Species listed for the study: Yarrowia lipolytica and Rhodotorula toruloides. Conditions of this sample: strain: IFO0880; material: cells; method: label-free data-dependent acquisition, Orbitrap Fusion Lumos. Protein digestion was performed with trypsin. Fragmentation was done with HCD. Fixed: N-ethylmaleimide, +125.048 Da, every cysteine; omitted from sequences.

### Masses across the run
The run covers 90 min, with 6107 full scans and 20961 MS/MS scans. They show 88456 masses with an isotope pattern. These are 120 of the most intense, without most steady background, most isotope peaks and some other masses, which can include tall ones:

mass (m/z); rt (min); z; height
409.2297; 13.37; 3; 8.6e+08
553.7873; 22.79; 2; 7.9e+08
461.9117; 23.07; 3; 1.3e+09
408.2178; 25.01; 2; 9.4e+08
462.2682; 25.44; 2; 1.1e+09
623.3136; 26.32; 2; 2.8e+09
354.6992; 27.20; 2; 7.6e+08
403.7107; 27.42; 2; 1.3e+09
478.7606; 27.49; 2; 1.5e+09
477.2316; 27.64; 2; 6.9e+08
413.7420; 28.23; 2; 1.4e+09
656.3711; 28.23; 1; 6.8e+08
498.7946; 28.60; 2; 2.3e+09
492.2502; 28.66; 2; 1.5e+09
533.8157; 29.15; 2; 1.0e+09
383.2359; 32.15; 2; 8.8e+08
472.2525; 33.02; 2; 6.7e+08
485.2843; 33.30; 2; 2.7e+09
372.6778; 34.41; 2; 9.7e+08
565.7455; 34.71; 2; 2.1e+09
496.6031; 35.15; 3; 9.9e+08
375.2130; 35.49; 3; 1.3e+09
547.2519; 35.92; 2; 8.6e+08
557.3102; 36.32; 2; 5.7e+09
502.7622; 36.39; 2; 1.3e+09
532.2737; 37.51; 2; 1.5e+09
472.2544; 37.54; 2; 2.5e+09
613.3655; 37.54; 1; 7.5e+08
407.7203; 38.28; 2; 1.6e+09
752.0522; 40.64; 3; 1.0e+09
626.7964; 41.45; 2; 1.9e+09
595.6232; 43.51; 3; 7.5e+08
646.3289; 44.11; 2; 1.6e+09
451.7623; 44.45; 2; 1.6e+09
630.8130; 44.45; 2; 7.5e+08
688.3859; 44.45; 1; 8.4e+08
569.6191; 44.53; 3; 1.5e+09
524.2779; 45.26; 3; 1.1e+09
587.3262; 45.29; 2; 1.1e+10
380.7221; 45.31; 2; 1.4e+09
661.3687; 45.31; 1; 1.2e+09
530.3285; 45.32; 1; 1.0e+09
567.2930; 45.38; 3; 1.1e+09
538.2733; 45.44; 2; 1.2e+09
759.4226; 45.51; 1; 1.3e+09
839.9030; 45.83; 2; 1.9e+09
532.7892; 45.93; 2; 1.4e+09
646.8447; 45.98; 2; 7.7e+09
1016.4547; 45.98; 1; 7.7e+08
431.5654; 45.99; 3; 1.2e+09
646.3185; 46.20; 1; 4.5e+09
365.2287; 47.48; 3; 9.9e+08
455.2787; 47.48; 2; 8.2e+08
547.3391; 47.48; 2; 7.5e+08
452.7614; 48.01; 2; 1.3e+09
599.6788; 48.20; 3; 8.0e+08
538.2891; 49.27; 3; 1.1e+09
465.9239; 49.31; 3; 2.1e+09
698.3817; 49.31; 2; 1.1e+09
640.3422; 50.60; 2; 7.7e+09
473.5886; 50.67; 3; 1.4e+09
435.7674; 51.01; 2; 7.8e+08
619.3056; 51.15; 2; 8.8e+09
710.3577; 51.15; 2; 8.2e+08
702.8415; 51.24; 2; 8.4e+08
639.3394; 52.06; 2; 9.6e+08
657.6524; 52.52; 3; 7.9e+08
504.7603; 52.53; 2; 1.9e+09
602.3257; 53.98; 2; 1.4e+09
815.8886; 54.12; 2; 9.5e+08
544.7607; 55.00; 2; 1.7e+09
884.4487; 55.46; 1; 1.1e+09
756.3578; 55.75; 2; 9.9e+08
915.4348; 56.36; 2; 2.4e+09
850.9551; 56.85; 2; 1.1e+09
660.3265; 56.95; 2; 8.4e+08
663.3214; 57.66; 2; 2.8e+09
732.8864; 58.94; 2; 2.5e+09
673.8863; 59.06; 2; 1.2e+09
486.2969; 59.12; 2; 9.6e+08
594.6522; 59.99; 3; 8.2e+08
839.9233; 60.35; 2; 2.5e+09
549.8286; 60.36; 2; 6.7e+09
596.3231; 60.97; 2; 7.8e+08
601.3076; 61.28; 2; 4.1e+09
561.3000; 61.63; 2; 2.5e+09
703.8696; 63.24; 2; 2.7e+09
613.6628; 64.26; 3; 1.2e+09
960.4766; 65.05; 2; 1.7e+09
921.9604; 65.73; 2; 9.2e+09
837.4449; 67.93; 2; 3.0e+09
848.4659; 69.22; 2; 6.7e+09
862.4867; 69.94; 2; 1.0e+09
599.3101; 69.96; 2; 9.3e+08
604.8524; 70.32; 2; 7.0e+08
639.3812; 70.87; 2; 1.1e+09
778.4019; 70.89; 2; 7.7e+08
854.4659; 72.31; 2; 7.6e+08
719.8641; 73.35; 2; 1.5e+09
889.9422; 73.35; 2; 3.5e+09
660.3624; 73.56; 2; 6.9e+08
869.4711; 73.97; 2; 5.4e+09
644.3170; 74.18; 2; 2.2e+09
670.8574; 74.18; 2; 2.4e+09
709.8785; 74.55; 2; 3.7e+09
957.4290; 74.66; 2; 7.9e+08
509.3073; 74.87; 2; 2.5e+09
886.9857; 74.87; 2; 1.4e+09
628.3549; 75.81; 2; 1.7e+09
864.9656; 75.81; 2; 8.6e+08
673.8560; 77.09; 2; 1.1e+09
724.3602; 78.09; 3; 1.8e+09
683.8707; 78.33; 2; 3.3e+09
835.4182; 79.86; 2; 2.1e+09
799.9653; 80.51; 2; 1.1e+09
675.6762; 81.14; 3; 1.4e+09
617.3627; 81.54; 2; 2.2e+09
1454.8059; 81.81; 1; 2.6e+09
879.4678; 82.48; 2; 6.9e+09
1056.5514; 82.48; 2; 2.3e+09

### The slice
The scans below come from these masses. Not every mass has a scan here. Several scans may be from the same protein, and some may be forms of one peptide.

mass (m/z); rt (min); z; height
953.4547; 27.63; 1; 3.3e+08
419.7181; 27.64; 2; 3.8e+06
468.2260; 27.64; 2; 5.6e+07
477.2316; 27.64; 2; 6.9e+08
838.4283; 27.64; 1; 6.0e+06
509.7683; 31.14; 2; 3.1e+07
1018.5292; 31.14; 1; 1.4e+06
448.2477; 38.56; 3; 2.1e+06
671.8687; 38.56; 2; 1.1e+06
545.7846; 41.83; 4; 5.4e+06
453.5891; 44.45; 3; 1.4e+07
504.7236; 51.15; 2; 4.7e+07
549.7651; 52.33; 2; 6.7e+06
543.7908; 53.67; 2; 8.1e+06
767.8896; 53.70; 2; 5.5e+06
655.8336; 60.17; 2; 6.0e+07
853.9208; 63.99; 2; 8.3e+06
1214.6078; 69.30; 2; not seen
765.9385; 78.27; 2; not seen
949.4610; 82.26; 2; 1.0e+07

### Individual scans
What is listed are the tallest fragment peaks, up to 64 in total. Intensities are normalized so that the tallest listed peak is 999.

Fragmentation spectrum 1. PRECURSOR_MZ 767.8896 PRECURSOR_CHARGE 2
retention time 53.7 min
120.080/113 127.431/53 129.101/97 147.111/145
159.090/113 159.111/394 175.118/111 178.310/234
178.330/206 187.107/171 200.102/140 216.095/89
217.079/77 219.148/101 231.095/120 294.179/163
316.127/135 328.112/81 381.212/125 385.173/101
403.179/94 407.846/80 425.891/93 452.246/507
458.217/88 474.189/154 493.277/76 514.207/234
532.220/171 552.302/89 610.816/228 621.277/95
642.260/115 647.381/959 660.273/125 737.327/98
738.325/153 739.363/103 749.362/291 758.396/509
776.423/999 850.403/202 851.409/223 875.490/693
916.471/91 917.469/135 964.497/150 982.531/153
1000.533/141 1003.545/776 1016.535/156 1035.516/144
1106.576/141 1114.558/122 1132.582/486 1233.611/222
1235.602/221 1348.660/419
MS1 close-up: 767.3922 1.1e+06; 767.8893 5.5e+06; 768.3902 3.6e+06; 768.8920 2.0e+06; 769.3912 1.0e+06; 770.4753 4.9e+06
What each peak is: 159.11 (a2) | 175.12 (y1) | 187.11 (b2) | 217.08 (int DT) | 231.10 (int TE) | 385.17 (b4-H2O) | 403.18 (b4) | 458.22 (int TEQV) | 493.28 (y8-H2O(2+)) | 514.21 (b5-H2O) | 532.22 (b5) | 642.26 (b6-H2O) | 647.38 (y5) | 660.27 (b6) | 776.42 (y6) | 875.49 (y7) | 1003.55 (y8) | 1132.58 (y9) | 1348.66 (y11)
Putative peptide: SVDTEQVEPYIVR
Estimated confidence: high
Not ruled out: -
Source protein: Proteophosphoglycan ppg4 (AAT19DRAFT_16727, A0A2T0A478)

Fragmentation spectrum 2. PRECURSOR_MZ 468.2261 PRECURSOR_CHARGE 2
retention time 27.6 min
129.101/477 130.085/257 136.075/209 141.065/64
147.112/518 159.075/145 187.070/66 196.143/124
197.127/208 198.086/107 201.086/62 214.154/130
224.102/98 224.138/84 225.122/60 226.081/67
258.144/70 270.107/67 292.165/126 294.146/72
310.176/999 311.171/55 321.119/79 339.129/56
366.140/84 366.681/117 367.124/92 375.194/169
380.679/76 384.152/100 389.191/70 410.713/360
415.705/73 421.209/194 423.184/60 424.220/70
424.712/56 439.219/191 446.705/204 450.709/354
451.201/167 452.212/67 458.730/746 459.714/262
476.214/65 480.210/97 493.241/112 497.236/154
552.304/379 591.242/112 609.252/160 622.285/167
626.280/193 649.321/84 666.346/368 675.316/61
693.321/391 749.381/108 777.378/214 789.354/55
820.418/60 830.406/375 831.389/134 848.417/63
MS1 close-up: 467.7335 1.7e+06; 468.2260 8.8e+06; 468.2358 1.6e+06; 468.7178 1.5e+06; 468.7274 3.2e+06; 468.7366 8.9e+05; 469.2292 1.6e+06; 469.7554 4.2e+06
What each peak is: 129.10 (y1-H2O) | 130.09 (y1-NH3) | 136.08 (imm Y) | 147.11 (y1) | 159.08 (a2) | 187.07 (b2) | 198.09 (int T(-18.01)N) | 270.11 (b3) | 292.17 (y2-H2O) | 310.18 (y2) | 311.17 (int T(-18.01)NL) | 366.14 (b4-H2O) | 366.68 (y6-NH3(2+)) | 367.12 (b4-NH3) | 375.19 (y6(2+)) | 384.15 (b4) | 410.71 (y7(2+)) | 421.21 (y3-H2O) | 439.22 (y3) | 459.71 (precursor-NH3(2+)) | 480.21 (b5-NH3) | 497.24 (b5) | 552.30 (y4) | 609.25 (b6-NH3) | 626.28 (b6) | 649.32 (y5-NH3) | 666.35 (y5) | 749.38 (y6) | 789.35 (b7) | 820.42 (y7)
Putative peptide: DAT(-18.01)NLEYK
Estimated confidence: fairly high
Not ruled out: -
Source protein: 40S ribosomal protein S7 (FGENESH: predicted gene_2.500, A0A0K3CAA8)

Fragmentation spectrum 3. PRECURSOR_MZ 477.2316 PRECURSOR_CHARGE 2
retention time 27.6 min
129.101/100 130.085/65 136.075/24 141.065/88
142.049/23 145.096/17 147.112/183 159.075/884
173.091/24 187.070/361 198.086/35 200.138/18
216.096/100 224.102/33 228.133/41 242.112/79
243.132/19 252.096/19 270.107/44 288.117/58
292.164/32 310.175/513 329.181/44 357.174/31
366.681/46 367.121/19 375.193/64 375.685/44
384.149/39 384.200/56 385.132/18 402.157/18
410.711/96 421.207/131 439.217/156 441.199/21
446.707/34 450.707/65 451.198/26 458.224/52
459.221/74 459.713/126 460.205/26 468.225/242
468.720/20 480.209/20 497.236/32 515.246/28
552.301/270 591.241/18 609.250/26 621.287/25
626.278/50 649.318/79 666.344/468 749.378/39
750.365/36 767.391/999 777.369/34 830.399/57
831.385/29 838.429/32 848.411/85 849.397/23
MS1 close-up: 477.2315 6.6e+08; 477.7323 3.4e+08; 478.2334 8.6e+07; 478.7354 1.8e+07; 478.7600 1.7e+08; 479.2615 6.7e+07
Compared with scan 2, the neutral mass is about 18.01 Da heavier. The peaks in common include that scan's b2, y1, y2, y3, y4 and y5. Shifted by that mass, divided by the ion's charge: scan 2's b3 to 288.12, b4 to 402.16, b5 to 515.25, y6 to 767.39, y6(2+) to 384.20.
What each peak is: 129.10 (y1-H2O) | 130.09 (y1-NH3) | 136.08 (imm Y) | 145.10 (int AT-CO) | 147.11 (y1) | 159.08 (a2) | 173.09 (int AT) | 187.07 (b2) | 198.09 (int TN-H2O) | 200.14 (int NL-CO) | 216.10 (int TN) | 228.13 (int NL) | 243.13 (int LE) | 270.11 (b3-H2O) | 288.12 (b3) | 292.16 (y2-H2O) | 310.18 (y2) | 329.18 (int TNL) | 357.17 (int NLE) | 375.19 (y6-H2O(2+)) | 375.69 (y6-NH3(2+)) | 384.15 (b4-H2O) | 384.20 (y6(2+)) | 385.13 (b4-NH3) | 402.16 (b4) | 410.71 (y7-H2O(2+)) | 421.21 (y3-H2O) | 439.22 (y3) | 458.22 (int TNLE) | 468.23 (precursor-H2O(2+)) | 468.72 (precursor-NH3(2+)) | 497.24 (b5-H2O) | 515.25 (b5) | 552.30 (y4) | 626.28 (b6-H2O) | 649.32 (y5-NH3) | 666.34 (y5) | 749.38 (y6-H2O) | 750.37 (y6-NH3) | 767.39 (y6) | 838.43 (y7)
Putative peptide: DATNLEYK
Estimated confidence: high
Not ruled out: -
Source protein: 40S ribosomal protein S7 (FGENESH: predicted gene_2.500, A0A0K3CAA8)

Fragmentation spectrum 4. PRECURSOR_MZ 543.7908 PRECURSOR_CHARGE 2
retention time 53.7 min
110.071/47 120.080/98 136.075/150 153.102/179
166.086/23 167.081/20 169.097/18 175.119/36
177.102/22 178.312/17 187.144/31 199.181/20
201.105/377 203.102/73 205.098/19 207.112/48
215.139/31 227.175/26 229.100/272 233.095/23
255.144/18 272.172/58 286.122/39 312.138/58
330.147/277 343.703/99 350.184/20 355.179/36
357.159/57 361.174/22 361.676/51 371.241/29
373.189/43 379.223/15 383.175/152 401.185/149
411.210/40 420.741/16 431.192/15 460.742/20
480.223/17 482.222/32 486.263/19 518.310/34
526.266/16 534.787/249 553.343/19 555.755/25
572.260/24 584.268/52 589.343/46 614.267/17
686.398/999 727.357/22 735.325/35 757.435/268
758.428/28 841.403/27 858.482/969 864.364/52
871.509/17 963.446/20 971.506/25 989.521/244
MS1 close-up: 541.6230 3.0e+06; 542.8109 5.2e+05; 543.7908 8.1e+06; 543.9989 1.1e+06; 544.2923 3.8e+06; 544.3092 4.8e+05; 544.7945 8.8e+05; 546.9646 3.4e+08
What each peak is: nothing assigned
Putative peptide: not identified

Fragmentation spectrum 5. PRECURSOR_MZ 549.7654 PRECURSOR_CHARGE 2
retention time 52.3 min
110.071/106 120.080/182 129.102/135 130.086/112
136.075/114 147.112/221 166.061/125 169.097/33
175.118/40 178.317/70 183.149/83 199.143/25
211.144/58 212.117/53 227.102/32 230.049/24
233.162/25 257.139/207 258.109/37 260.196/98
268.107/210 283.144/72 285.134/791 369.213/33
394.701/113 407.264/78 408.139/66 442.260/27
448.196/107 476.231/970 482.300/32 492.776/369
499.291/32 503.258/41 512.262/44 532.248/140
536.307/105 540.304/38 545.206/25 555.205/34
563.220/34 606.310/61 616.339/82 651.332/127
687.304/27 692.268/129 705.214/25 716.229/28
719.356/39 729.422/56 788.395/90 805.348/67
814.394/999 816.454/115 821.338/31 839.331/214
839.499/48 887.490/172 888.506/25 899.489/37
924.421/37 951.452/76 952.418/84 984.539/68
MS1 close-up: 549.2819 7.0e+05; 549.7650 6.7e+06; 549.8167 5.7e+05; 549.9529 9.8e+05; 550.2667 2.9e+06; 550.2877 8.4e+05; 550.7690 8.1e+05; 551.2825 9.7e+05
What each peak is: 110.07 (imm H) | 120.08 (imm F) | 129.10 (y1-H2O) | 130.09 (y1-NH3) | 136.08 (imm Y) | 147.11 (y1) | 257.14 (a2) | 260.20 (y2) | 285.13 (b2) | 407.26 (y3) | 408.14 (int YDE) | 448.20 (b3) | 476.23 (y7(2+)) | 536.31 (y4) | 545.21 (b4-H2O) | 555.21 (int YDEF) | 563.22 (b4) | 651.33 (y5) | 692.27 (b5) | 814.39 (y6) | 839.33 (b6) | 924.42 (a7) | 951.45 (y7) | 952.42 (b7)
Putative peptide: FHYDEFLK
Estimated confidence: high
Not ruled out: -
Source protein: Saccharopine dehydrogenase NADP binding domain-containing protein (FGENESH: predicted gene_9.234, A0A0K3CK17)

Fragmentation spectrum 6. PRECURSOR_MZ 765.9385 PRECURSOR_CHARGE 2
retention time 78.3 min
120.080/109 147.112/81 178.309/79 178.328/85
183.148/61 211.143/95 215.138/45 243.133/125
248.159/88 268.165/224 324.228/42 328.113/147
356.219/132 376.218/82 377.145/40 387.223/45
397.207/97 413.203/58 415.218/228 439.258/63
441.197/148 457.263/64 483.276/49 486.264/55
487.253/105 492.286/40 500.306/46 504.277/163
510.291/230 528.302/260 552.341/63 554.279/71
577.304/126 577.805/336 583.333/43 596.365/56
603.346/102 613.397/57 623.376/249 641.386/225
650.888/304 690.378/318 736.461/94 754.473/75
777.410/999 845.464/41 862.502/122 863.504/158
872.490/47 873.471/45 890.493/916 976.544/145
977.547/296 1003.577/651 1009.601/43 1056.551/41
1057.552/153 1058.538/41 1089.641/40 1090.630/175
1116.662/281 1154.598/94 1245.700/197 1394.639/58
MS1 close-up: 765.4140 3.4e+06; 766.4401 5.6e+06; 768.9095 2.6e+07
What each peak is: 147.11 (y1) | 215.14 (int TI) | 243.13 (int IE) | 248.16 (y2) | 268.17 (b3-H2O) | 356.22 (int IEL) | 376.22 (y3) | 387.22 (a4) | 397.21 (b4-H2O) | 415.22 (b4) | 457.26 (int TIEL) | 486.26 (y4-H2O) | 487.25 (y4-NH3) | 500.31 (a5) | 504.28 (y4) | 510.29 (b5-H2O) | 528.30 (b5) | 603.35 (y5) | 623.38 (b6-H2O) | 641.39 (b6) | 690.38 (y6) | 736.46 (b7-H2O) | 754.47 (b7) | 777.41 (y7) | 872.49 (y8-H2O) | 873.47 (y8-NH3) | 890.49 (y8) | 1003.58 (y9) | 1009.60 (b10-H2O) | 1116.66 (y10) | 1245.70 (y11)
Putative peptide: ATIELLLSSVQQTK
Estimated confidence: high
Not ruled out: -
Source protein: Armadillo-type fold (FGENESH: predicted gene_11.226, A0A0K3CJL9)
Probably co-isolated: DDPLINPQLYLTK (2+, m/z 765.41): 328.11 (b3) | 441.20 (b4) | 554.28 (b5) | 862.50 (y7) | 976.54 (y8)

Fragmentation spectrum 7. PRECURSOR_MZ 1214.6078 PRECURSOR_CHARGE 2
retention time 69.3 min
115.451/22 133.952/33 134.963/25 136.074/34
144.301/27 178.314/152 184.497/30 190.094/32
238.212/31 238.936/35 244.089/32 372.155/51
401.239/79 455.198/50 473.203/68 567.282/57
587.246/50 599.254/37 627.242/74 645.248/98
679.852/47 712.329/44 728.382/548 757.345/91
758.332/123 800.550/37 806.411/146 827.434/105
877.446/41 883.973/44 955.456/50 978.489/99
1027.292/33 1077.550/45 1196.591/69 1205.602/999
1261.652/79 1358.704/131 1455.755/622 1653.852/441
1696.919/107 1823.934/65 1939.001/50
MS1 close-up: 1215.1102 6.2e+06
What each peak is: 136.07 (imm Y) | 372.16 (b3-NH3) | 473.20 (b4-NH3) | 567.28 (y5) | 587.25 (b5-H2O) | 645.25 (b6-NH3) | 679.85 (y14(2+)) | 728.38 (y15(2+)) | 757.35 (b7-H2O) | 758.33 (b7-NH3) | 806.41 (y8) | 827.43 (y17(2+)) | 877.45 (y9) | 883.97 (y18(2+)) | 955.46 (b9-H2O) | 978.49 (y10) | 1077.55 (y11) | 1205.60 (precursor-H2O(2+)) | 1261.65 (y13) | 1358.70 (y14) | 1455.76 (y15) | 1653.85 (y17) | 1823.93 (y19) | 1939.00 (y20)
Putative peptide: QPYTN(+0.98)GLPTPPPSVTAPAASTFGR
Estimated confidence: fairly high
Not ruled out: -
Source protein: Ubiquitin carboxyl-terminal hydrolase (AAT19DRAFT_16171, A0A2T0A5X8)

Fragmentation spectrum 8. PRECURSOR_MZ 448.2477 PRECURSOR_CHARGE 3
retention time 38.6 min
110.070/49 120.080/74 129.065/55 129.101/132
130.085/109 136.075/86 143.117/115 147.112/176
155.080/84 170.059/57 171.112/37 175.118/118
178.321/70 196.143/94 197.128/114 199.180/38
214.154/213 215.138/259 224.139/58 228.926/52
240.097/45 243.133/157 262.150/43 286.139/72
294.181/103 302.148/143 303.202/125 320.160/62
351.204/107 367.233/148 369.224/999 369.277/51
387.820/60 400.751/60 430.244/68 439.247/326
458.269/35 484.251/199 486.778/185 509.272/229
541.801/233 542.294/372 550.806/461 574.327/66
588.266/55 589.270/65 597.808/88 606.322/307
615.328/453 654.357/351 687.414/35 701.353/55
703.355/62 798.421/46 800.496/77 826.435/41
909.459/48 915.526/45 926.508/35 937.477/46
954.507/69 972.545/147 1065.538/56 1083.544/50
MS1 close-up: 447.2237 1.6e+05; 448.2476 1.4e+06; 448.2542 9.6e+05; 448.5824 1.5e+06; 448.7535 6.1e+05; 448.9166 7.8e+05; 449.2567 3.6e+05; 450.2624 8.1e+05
What each peak is: 129.10 (y1-H2O) | 130.09 (y1-NH3) | 147.11 (y1) | 215.14 (a2) | 243.13 (b2) | 286.14 (int GDL) | 303.20 (y3) | 400.75 (y7(2+)) | 458.27 (y8(2+)) | 486.78 (y9(2+)) | 541.80 (y10-H2O(2+)) | 542.29 (y10-NH3(2+)) | 550.81 (y10(2+)) | 574.33 (y5) | 606.32 (y11-H2O(2+)) | 615.33 (y11(2+)) | 687.41 (y6) | 800.50 (y7) | 915.53 (y8) | 972.55 (y9)
Putative peptide: IEQGDLIRDGVK
Estimated confidence: high
Not ruled out: -
Source protein: Proteophosphoglycan ppg4 (AAT19DRAFT_16727, A0A2T0A478)

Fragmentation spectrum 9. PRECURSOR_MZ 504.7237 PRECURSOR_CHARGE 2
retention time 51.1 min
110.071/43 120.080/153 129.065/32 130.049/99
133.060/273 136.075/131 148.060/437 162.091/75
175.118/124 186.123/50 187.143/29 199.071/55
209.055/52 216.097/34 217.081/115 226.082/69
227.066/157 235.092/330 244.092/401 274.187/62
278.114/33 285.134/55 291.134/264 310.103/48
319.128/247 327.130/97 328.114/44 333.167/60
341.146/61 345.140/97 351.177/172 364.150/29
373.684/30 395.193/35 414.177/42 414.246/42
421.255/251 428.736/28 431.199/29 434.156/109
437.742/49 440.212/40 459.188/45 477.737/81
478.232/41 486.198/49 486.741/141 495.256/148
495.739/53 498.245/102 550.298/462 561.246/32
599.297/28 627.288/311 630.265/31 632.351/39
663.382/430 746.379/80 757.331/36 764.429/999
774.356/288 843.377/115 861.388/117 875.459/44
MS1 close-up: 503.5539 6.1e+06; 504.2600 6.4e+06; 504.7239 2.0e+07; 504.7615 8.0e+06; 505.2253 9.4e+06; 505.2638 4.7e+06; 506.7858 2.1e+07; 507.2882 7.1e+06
What each peak is: 110.07 (imm H) | 120.08 (imm F) | 130.05 (y1-H2O) | 148.06 (y1) | 186.12 (a2) | 217.08 (y2-H2O) | 235.09 (y2) | 333.17 (b3-H2O) | 351.18 (b3) | 364.15 (y3-H2O) | 414.18 (int HFQ(+0.98)) | 431.20 (b7(2+)) | 498.25 (b4) | 561.25 (int HFQ(+0.98)F) | 599.30 (a5) | 627.29 (b5) | 757.33 (b6-NH3) | 774.36 (b6) | 843.38 (b7-H2O) | 861.39 (b7)
Putative peptide: NVHFQ(+0.98)FSE
Estimated confidence: high
Not ruled out: -
Source protein: 40S ribosomal protein S7 (FGENESH: predicted gene_2.500, A0A0K3CAA8)

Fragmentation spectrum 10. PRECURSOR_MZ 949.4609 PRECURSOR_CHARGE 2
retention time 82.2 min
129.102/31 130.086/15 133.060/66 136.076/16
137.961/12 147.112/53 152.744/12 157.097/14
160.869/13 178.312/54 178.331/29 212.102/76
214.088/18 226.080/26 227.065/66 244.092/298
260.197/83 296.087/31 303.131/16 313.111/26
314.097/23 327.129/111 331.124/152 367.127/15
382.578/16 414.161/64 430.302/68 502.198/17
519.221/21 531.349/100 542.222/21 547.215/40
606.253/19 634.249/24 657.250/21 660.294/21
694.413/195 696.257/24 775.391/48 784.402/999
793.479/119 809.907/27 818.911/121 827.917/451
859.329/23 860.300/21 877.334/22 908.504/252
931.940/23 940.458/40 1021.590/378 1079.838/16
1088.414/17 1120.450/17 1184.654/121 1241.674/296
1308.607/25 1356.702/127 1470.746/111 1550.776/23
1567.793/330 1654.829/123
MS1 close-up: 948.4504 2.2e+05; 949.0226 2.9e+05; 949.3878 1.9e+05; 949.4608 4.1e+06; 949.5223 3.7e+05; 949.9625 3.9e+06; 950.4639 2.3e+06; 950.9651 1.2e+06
What each peak is: 129.10 (y1-H2O) | 130.09 (y1-NH3) | 136.08 (imm Y) | 147.11 (y1) | 212.10 (int PN) | 226.08 (b2-H2O) | 227.07 (b2-NH3) | 244.09 (b2) | 260.20 (y2) | 303.13 (a3) | 313.11 (b3-H2O) | 314.10 (b3-NH3) | 327.13 (int PND) | 331.12 (b3) | 414.16 (int SPND) | 430.30 (y4) | 531.35 (y5) | 542.22 (b5) | 547.22 (int PNDGY) | 657.25 (b6) | 660.29 (int PNDGYL) | 694.41 (y6) | 696.26 (b7-H2O) | 775.39 (y14-H2O(2+)) | 784.40 (y14(2+)) | 793.48 (y7) | 818.91 (y15-H2O(2+)) | 827.92 (y15(2+)) | 860.30 (b8-NH3) | 877.33 (b8) | 908.50 (y8) | 940.46 (precursor-H2O(2+)) | 1021.59 (y9) | 1088.41 (b10-NH3) | 1184.65 (y10) | 1241.67 (y11) | 1356.70 (y12) | 1470.75 (y13) | 1550.78 (y14-NH3) | 1567.79 (y14) | 1654.83 (y15)
Putative peptide: DQSPNDGYLDVYTGLLK
Estimated confidence: high
Not ruled out: -
Source protein: BY PROTMAP: gi|472580415|gb|EMS18219.1| metal ion binding protein [Rhodosporidium toruloides NP11] gi|647403677|emb|CDR49761.1| RHTO0S32e00298g1_1 [Rhodosporidium toruloides] (FGENESH: predicted gene_16.22, A0A0K3CRK6)

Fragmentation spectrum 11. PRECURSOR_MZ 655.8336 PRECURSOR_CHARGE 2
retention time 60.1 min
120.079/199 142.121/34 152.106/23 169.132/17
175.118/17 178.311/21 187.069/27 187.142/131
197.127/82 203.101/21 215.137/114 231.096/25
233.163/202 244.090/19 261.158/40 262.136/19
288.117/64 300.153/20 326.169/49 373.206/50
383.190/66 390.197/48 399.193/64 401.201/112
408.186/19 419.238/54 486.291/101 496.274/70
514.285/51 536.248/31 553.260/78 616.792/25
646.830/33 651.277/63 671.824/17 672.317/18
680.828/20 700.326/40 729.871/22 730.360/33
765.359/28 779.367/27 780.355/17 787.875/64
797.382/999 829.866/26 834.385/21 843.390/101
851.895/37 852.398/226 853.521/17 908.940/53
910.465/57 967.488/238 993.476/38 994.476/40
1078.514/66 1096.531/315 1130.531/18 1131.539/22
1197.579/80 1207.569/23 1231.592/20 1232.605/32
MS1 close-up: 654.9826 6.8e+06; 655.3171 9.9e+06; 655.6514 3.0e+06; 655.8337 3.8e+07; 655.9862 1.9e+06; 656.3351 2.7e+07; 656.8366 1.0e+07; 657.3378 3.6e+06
What each peak is: 120.08 (imm F) | 187.07 (int EG) | 187.14 (a2) | 197.13 (b2-H2O) | 203.10 (int TE-CO) | 215.14 (b2) | 231.10 (int TE) | 244.09 (int QD) | 262.14 (y2) | 288.12 (int TEG) | 300.15 (int EGL) | 326.17 (b3-H2O) | 373.21 (a4) | 383.19 (b4-H2O) | 390.20 (y3) | 399.19 (y6(2+)) | 401.20 (b4) | 486.29 (a5) | 496.27 (b5-H2O) | 514.29 (b5) | 536.25 (int PFYQ) | 553.26 (y4) | 646.83 (precursor-H2O(2+)) | 651.28 (int PFYQD) | 700.33 (y5) | 779.37 (y6-H2O) | 780.36 (y6-NH3) | 797.38 (y6) | 910.47 (y7) | 967.49 (y8) | 1078.51 (y9-H2O) | 1096.53 (y9) | 1197.58 (y10)
Putative peptide: LTEGLPFYQDK
Estimated confidence: high
Not ruled out: -
Source protein: Condensin complex subunit 1 (FGENESH: predicted gene_18.102, A0A0K3CST1)

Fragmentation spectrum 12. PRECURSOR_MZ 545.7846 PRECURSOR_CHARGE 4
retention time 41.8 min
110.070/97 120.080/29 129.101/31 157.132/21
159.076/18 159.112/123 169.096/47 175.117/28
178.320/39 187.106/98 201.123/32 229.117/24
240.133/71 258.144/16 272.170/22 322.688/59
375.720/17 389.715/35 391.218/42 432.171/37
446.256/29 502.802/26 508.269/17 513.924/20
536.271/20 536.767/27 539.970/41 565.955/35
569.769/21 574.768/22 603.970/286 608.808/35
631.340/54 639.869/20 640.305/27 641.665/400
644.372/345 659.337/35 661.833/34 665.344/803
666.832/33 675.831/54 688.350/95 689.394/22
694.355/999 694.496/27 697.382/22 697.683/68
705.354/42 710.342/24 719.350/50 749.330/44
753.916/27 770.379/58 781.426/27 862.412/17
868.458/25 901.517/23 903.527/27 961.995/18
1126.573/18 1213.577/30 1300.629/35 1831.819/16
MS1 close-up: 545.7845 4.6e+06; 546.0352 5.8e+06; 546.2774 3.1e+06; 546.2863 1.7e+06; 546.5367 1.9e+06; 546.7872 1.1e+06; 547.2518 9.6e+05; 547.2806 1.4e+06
What each peak is: 110.07 (imm H) | 120.08 (imm F) | 159.08 (int SA) | 159.11 (a2) | 169.10 (b2-H2O) | 175.12 (y1) | 187.11 (b2) | 201.12 (int LS) | 240.13 (b3-H2O) | 258.14 (b3) | 322.69 (y6(2+)) | 391.22 (y7(2+)) | 508.27 (y9(2+)) | 513.92 (y15(3+)) | 565.96 (y16(3+)) | 603.97 (y17(3+)) | 608.81 (y12(2+)) | 641.67 (y18(3+)) | 644.37 (y6) | 665.34 (y19(3+)) | 694.36 (y20(3+)) | 770.38 (y15(2+)) | 781.43 (y7) | 868.46 (y8) | 962.00 (y18(2+))
Putative peptide: VSALNRPPEGGSFSHPALSTR
Estimated confidence: high
Not ruled out: -
Source protein: BY PROTMAP: gi|472586439|gb|EMS23967.1| GDP/GTP exchange factor Sec2p [Rhodosporidium toruloides NP11] gi|647397472|emb|CDR40493.1| RHTO0S05e04192g1_1 [Rhodosporidium toruloides] (FGENESH: predicted gene_6.368, A0A0K3CGD4)

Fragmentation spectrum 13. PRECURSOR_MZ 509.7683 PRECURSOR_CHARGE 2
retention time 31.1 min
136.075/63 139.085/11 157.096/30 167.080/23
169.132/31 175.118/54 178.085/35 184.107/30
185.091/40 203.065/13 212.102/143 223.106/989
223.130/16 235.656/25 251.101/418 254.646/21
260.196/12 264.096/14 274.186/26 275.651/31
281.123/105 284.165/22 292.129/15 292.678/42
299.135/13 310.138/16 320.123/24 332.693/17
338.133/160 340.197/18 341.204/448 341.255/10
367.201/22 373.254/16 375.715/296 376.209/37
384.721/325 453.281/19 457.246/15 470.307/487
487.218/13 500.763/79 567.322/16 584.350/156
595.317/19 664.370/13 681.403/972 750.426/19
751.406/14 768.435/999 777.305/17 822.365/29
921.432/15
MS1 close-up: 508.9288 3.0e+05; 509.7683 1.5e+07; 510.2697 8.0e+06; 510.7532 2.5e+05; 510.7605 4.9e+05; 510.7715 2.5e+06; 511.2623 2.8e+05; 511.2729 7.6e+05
What each peak is: 136.08 (imm Y) | 157.10 (int SP-CO) | 167.08 (int SP-H2O) | 175.12 (y1) | 184.11 (int PN-CO) | 185.09 (int SP) | 212.10 (int PN) | 223.11 (a2) | 235.66 (y4(2+)) | 251.10 (b2) | 274.19 (y2) | 281.12 (int SPN-H2O) | 284.17 (y5-NH3(2+)) | 292.68 (y5(2+)) | 299.14 (int SPN) | 310.14 (a3) | 320.12 (b3-H2O) | 332.69 (y6-NH3(2+)) | 338.13 (b3) | 341.20 (y6(2+)) | 373.25 (y3) | 375.72 (y7-H2O(2+)) | 376.21 (y7-NH3(2+)) | 384.72 (y7(2+)) | 453.28 (y4-NH3) | 457.25 (y8-H2O(2+)) | 470.31 (y4) | 500.76 (precursor-H2O(2+)) | 567.32 (y5-NH3) | 584.35 (y5) | 664.37 (y6-NH3) | 681.40 (y6) | 750.43 (y7-H2O) | 751.41 (y7-NH3) | 768.44 (y7)
Putative peptide: SYSPNPVVR
Estimated confidence: high
Not ruled out: -
Source protein: Ubiquitin carboxyl-terminal hydrolase (AAT19DRAFT_16171, A0A2T0A5X8)

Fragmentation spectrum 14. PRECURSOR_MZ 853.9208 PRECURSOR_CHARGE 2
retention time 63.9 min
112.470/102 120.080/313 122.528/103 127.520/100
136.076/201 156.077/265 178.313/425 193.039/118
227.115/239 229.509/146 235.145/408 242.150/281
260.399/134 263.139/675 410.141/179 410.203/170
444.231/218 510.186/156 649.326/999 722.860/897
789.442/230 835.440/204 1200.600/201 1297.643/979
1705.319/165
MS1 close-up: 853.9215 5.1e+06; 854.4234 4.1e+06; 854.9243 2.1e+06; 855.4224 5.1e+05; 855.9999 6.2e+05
What each peak is: 120.08 (imm F) | 136.08 (imm Y) | 156.08 (y1) | 227.12 (y2) | 235.15 (a2) | 263.14 (b2) | 649.33 (y13(2+)) | 722.86 (y14(2+)) | 1200.60 (y12) | 1297.64 (y13)
Putative peptide: VYFPSDANTSVSVIAH
Estimated confidence: fairly high
Not ruled out: -
Source protein: BY PROTMAP: gi|647398297|emb|CDR42071.1| RHTO0S06e09450g1_1 [Rhodosporidium toruloides] (FGENESH: predicted gene_3.560, A0A0K3CBI4)

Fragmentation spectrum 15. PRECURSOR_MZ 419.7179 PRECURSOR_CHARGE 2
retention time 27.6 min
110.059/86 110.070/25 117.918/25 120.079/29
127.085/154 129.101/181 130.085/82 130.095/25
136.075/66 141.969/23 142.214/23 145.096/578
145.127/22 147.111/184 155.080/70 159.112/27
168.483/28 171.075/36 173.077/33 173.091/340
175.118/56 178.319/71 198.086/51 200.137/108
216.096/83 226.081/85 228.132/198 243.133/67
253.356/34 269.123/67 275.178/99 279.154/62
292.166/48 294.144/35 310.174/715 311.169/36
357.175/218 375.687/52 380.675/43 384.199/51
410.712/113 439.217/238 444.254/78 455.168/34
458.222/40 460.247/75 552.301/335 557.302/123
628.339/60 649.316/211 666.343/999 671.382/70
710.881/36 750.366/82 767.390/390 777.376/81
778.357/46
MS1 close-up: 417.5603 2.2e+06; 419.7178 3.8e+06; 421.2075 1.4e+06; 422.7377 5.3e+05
Against scan 3, the neutral mass is about 115.03 Da lighter. The two peak together, so the shorter may have broken off the longer in the ion source. Shared peaks include scan 3's y1, y2, y3, y4, y5, y6 and y6(2+). Moved by the same mass: that scan's b3 to 173.09 (b2 here).
What each peak is: 129.10 (y1-H2O) | 130.09 (y1-NH3) | 136.08 (imm Y) | 145.10 (a2) | 147.11 (y1) | 155.08 (b2-H2O) | 173.09 (b2) | 198.09 (int TN-H2O) | 200.14 (int NL-CO) | 216.10 (int TN) | 228.13 (int NL) | 243.13 (int LE) | 269.12 (b3-H2O) | 292.17 (y2-H2O) | 310.17 (y2) | 357.18 (int NLE) | 375.69 (y6-NH3(2+)) | 384.20 (y6(2+)) | 410.71 (precursor-H2O(2+)) | 439.22 (y3) | 458.22 (int TNLE) | 552.30 (y4) | 649.32 (y5-NH3) | 666.34 (y5) | 750.37 (y6-NH3) | 767.39 (y6)
Putative peptide: ATNLEYK
Estimated confidence: high
Not ruled out: -
Source protein: 40S ribosomal protein S7 (FGENESH: predicted gene_2.500, A0A0K3CAA8)

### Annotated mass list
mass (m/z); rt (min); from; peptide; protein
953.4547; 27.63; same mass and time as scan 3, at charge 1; DATNLEYK; 40S ribosomal protein S7 (A0A0K3CAA8)
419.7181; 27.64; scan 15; ATNLEYK; 40S ribosomal protein S7 (A0A0K3CAA8)
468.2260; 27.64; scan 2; DAT(-18.01)NLEYK; 40S ribosomal protein S7 (A0A0K3CAA8)
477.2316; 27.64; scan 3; DATNLEYK; 40S ribosomal protein S7 (A0A0K3CAA8)
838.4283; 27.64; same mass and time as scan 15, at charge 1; ATNLEYK; 40S ribosomal protein S7 (A0A0K3CAA8)
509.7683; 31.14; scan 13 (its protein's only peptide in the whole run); SYSPNPVVR; Ubiquitin carboxyl-terminal hydrolase (A0A2T0A5X8) (rests on one peptide)
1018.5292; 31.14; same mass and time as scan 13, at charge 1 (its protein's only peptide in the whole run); SYSPNPVVR; Ubiquitin carboxyl-terminal hydrolase (A0A2T0A5X8) (rests on one peptide)
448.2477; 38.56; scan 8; IEQGDLIRDGVK; Proteophosphoglycan ppg4 (A0A2T0A478)
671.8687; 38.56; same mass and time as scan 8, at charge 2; IEQGDLIRDGVK; Proteophosphoglycan ppg4 (A0A2T0A478)
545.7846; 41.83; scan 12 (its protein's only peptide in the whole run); VSALNRPPEGGSFSHPALSTR; BY PROTMAP: gi|472586439|gb|EMS23967.1| GDP/GTP exchange factor Sec2p [Rhodosporidium toruloides NP11] gi|647397472|emb|CDR40493.1| RHTO0S05e04192g1_1 [Rhodosporidium toruloides] (A0A0K3CGD4) (rests on one peptide)
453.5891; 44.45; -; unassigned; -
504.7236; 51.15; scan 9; NVHFQ(+0.98)FSE; 40S ribosomal protein S7 (A0A0K3CAA8)
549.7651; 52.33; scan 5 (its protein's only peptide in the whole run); FHYDEFLK; Saccharopine dehydrogenase NADP binding domain-containing protein (A0A0K3CK17) (rests on one peptide)
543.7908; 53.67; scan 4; unassigned; -
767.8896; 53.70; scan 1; SVDTEQVEPYIVR; Proteophosphoglycan ppg4 (A0A2T0A478)
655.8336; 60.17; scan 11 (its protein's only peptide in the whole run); LTEGLPFYQDK; Condensin complex subunit 1 (A0A0K3CST1) (rests on one peptide)
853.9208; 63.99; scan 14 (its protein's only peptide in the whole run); VYFPSDANTSVSVIAH; BY PROTMAP: gi|647398297|emb|CDR42071.1| RHTO0S06e09450g1_1 [Rhodosporidium toruloides] (A0A0K3CBI4) (rests on one peptide)
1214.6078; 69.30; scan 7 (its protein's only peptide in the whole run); QPYTN(+0.98)GLPTPPPSVTAPAASTFGR; Ubiquitin carboxyl-terminal hydrolase (A0A2T0A5X8) (rests on one peptide)
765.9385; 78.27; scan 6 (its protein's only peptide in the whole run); ATIELLLSSVQQTK; Armadillo-type fold (A0A0K3CJL9) (rests on one peptide)
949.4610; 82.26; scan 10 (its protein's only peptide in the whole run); DQSPNDGYLDVYTGLLK; BY PROTMAP: gi|472580415|gb|EMS18219.1| metal ion binding protein [Rhodosporidium toruloides NP11] gi|647403677|emb|CDR49761.1| RHTO0S32e00298g1_1 [Rhodosporidium toruloides] (A0A0K3CRK6) (rests on one peptide)

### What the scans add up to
- Scans 1 and 8: 2 peptides of Proteophosphoglycan ppg4 (AAT19DRAFT_16727, A0A2T0A478). These scans cover residues 60-72 and 318-329 of its 509 residues.
- Scans 2, 3, 9 and 15: 3 peptides of 40S ribosomal protein S7 (FGENESH: predicted gene_2.500, A0A0K3CAA8). These scans cover residues 158-165 and 180-187 of its 187 residues.
- Scans 7 and 13: 2 peptides of Ubiquitin carboxyl-terminal hydrolase (AAT19DRAFT_16171, A0A2T0A5X8). These scans cover residues 88-111 and 200-208 of its 656 residues.